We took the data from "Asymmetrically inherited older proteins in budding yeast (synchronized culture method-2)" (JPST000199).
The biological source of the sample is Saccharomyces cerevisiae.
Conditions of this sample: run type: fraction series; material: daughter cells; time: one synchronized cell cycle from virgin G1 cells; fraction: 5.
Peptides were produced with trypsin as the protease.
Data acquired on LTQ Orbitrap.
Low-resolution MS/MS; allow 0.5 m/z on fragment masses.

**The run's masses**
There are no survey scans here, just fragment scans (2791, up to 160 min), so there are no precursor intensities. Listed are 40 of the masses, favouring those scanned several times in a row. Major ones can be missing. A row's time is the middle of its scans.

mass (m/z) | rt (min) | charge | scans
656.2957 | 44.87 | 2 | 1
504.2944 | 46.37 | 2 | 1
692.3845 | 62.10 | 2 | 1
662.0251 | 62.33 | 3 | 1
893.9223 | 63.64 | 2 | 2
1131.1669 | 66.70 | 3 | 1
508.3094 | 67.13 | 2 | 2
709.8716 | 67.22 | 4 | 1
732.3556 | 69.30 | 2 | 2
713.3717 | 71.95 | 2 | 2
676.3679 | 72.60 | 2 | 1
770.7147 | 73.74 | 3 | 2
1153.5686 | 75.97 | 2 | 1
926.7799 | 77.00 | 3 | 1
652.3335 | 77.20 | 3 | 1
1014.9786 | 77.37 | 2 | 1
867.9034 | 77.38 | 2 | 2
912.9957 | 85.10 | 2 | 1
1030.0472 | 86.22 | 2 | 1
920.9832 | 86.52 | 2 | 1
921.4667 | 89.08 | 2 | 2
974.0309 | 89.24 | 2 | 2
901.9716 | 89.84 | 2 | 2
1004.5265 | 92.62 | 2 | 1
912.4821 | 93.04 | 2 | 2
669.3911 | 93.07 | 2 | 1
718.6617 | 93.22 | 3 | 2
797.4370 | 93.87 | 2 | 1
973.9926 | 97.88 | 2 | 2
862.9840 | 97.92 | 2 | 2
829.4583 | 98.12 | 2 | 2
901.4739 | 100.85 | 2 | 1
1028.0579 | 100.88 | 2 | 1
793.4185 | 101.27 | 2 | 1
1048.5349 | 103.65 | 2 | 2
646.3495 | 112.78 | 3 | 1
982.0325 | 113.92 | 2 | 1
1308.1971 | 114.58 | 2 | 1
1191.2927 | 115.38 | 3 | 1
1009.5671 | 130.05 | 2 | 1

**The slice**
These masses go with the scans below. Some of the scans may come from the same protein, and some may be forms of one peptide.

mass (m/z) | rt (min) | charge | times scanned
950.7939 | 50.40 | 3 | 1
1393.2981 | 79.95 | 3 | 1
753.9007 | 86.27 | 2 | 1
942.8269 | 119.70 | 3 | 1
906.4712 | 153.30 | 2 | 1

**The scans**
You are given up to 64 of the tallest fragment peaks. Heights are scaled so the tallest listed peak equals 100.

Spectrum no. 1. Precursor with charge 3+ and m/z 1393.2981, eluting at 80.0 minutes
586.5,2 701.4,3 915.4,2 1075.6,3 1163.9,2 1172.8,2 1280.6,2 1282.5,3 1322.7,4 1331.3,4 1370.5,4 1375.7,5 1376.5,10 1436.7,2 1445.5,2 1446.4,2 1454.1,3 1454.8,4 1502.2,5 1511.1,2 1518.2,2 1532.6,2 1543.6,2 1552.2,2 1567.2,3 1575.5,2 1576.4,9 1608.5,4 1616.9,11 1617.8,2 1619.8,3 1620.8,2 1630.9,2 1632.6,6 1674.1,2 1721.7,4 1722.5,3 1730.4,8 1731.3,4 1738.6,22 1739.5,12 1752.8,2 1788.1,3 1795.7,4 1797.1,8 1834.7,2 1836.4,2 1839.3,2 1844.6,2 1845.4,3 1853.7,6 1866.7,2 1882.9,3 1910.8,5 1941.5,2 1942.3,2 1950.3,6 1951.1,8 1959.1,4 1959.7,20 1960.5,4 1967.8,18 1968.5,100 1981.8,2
Peak assignments: 701.4 -> y6, 1075.6 -> y10, 1619.8 -> y15, 1834.7 -> y17, 1981.8 -> y18, 1738.6 -> y32(2+), 915.4 -> b9, 1752.8 -> b17, 1866.7 -> b18, 1172.8 -> b22(2+), 1552.2 -> b29(2+), 1797.1 -> b34(2+), 1967.8 -> b37(2+), 1959.7 -> b37-NH3(2+), 1620.8 -> y15 M+1
Rank 1: VNNSSSNPDISTNSVVHNAMQFTNTNNNTSSTVDINDPK
Reliability: very strong
Protein: Styryl dye vacuolar localization protein 3 (SVL3, Q03088)

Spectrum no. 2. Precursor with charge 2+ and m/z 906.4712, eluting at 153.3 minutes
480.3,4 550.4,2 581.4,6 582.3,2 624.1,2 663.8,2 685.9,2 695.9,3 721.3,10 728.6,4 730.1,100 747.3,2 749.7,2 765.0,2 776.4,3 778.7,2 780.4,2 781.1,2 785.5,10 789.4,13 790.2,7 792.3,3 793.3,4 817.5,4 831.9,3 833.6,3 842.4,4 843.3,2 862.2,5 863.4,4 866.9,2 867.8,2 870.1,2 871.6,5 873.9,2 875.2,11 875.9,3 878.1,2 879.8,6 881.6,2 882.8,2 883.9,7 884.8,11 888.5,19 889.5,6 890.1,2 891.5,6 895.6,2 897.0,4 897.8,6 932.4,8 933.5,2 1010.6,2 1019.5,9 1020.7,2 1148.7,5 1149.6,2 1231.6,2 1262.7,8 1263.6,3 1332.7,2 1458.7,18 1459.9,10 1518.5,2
Peak assignments: 1262.7 -> y10, 888.5 -> b7-NH3, 1263.6 -> y10 M+1
Rank 1: RMFDLEIDLQKEFK
Reliability: strong
Protein: Uncharacterized protein JIP4 (JIP4, Q03361)

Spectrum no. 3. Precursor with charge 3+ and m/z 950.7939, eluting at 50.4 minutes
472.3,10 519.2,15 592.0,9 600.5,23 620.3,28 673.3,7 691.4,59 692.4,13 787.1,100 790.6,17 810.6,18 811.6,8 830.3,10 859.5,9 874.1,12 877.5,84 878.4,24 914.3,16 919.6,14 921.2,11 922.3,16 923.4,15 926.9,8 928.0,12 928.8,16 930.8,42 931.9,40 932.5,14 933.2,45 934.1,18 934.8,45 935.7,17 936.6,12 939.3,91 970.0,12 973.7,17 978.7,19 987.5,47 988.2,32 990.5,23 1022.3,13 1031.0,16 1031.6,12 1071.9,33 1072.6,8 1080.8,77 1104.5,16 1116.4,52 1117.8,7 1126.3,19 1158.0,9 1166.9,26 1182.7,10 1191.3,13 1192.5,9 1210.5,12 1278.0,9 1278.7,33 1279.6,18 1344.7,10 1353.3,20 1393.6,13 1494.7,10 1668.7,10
Peak assignments: 519.2 -> y5, 620.3 -> y6, 691.4 -> y7, 790.6 -> y8, 877.5 -> y9, 990.5 -> y10, 1104.5 -> y11, 1278.7 -> y13, 1393.6 -> y14, 1494.7 -> y15, 1126.3 -> y23(2+), 472.3 -> b4, 600.5 -> b5, 810.6 -> b7, 1182.7 -> b11, 592.0 -> b11(2+), 787.1 -> b15(2+), 830.3 -> b16(2+), 874.1 -> b17(2+), 930.8 -> b18(2+), 987.5 -> b19(2+), 1031.0 -> b20(2+), 1080.8 -> b21(2+), 1116.4 -> b22(2+), 1166.9 -> b23(2+), 1210.5 -> b24(2+), 673.3 -> y7-H2O, 859.5 -> y9-H2O, 1117.8 -> y23-NH3(2+), 978.7 -> b19-H2O(2+), 1071.9 -> b21-H2O(2+), 692.4 -> y7 M+1, 811.6 -> b7 M+1, 878.4 -> y9 M+1, 1279.6 -> y13 M+1
Rank 1: GREEKPIGSVESSTDSSNISVATSGNNK
Reliability: very strong
Protein: Protein EAP1 (EAP1, P36041)

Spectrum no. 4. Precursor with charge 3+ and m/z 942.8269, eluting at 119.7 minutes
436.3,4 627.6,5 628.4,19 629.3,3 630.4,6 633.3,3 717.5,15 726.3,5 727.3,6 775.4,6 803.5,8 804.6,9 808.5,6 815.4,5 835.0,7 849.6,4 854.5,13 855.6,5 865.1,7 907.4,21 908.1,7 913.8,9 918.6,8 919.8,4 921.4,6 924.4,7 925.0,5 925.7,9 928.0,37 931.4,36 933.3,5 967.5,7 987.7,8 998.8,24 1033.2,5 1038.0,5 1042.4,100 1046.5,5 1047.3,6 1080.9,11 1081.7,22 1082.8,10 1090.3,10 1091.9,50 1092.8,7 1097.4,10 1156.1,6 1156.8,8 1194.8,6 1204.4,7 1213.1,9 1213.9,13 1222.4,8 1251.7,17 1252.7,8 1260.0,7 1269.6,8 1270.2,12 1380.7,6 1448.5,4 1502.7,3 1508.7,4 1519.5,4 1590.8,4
Peak assignments: 630.4 -> y6, 717.5 -> y7, 854.5 -> y8, 967.5 -> y9, 1080.9 -> y10, 849.6 -> y15(2+), 913.8 -> y16(2+), 998.8 -> y18(2+), 1042.4 -> y19(2+), 1091.9 -> y20(2+), 1213.1 -> y22(2+), 628.4 -> b5-NH3, 808.5 -> b14-H2O(2+), 865.1 -> b15-H2O(2+), 1090.3 -> b19-H2O(2+), 803.5 -> a7 or y22-H2O(3+), 629.3 -> b5-NH3 M+1, 855.6 -> y8 M+1
Rank 1: QC(+57.02)LNEVSGLQYIDLLLIHSPLEGSK
Reliability: very strong
Protein: Uncharacterized oxidoreductase YJR096W (YJR096W, P47137)

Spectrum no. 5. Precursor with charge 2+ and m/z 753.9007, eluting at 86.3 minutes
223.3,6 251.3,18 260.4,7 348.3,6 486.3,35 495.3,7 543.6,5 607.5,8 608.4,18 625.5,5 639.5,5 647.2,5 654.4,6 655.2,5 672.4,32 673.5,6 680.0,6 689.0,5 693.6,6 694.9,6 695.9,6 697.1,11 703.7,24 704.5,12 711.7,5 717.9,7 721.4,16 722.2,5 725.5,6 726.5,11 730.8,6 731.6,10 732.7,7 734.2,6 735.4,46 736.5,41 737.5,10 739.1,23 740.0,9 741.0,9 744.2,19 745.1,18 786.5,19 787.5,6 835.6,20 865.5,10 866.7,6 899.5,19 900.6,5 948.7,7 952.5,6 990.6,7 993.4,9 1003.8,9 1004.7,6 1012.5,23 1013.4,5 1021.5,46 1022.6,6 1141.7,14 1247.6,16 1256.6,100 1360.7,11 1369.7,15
Peak assignments: 260.4 -> y2, 486.3 -> y4, 672.4 -> y5, 786.5 -> y6, 899.5 -> y7, 1012.5 -> y8, 1141.7 -> y9, 1256.6 -> y10, 1369.7 -> y11, 251.3 -> b2, 495.3 -> b4, 608.4 -> b5, 721.4 -> b6, 835.6 -> b7, 1021.5 -> b8, 1247.6 -> b10, 1360.7 -> b11, 654.4 -> y5-H2O, 348.3 -> b3-H2O, 223.3 -> a2, 673.5 -> y5 M+1, 722.2 -> b6 M+1, 787.5 -> y6 M+1, 900.6 -> y7 M+1, 1013.4 -> y8 M+1, 1022.6 -> b8 M+1
Rank 1: HIDELLNWPELK
Reliability: very strong
Protein: Uncharacterized oxidoreductase YJR096W (YJR096W, P47137)

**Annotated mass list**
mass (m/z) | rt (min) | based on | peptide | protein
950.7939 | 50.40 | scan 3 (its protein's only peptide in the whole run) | GREEKPIGSVESSTDSSNISVATSGNNK | EAP1 (rests on one peptide)
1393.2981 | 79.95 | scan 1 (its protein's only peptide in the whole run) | VNNSSSNPDISTNSVVHNAMQFTNTNNNTSSTVDINDPK | SVL3 (rests on one peptide)
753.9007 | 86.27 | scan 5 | HIDELLNWPELK | YJR096W
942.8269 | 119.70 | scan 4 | QC(+57.02)LNEVSGLQYIDLLLIHSPLEGSK | YJR096W
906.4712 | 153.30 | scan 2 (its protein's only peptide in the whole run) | RMFDLEIDLQKEFK | JIP4 (rests on one peptide)

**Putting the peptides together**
- Scans 4 and 5: 2 peptides of Uncharacterized oxidoreductase YJR096W (YJR096W, P47137). These scans cover residues 98-122 and 152-163 of its 282 residues.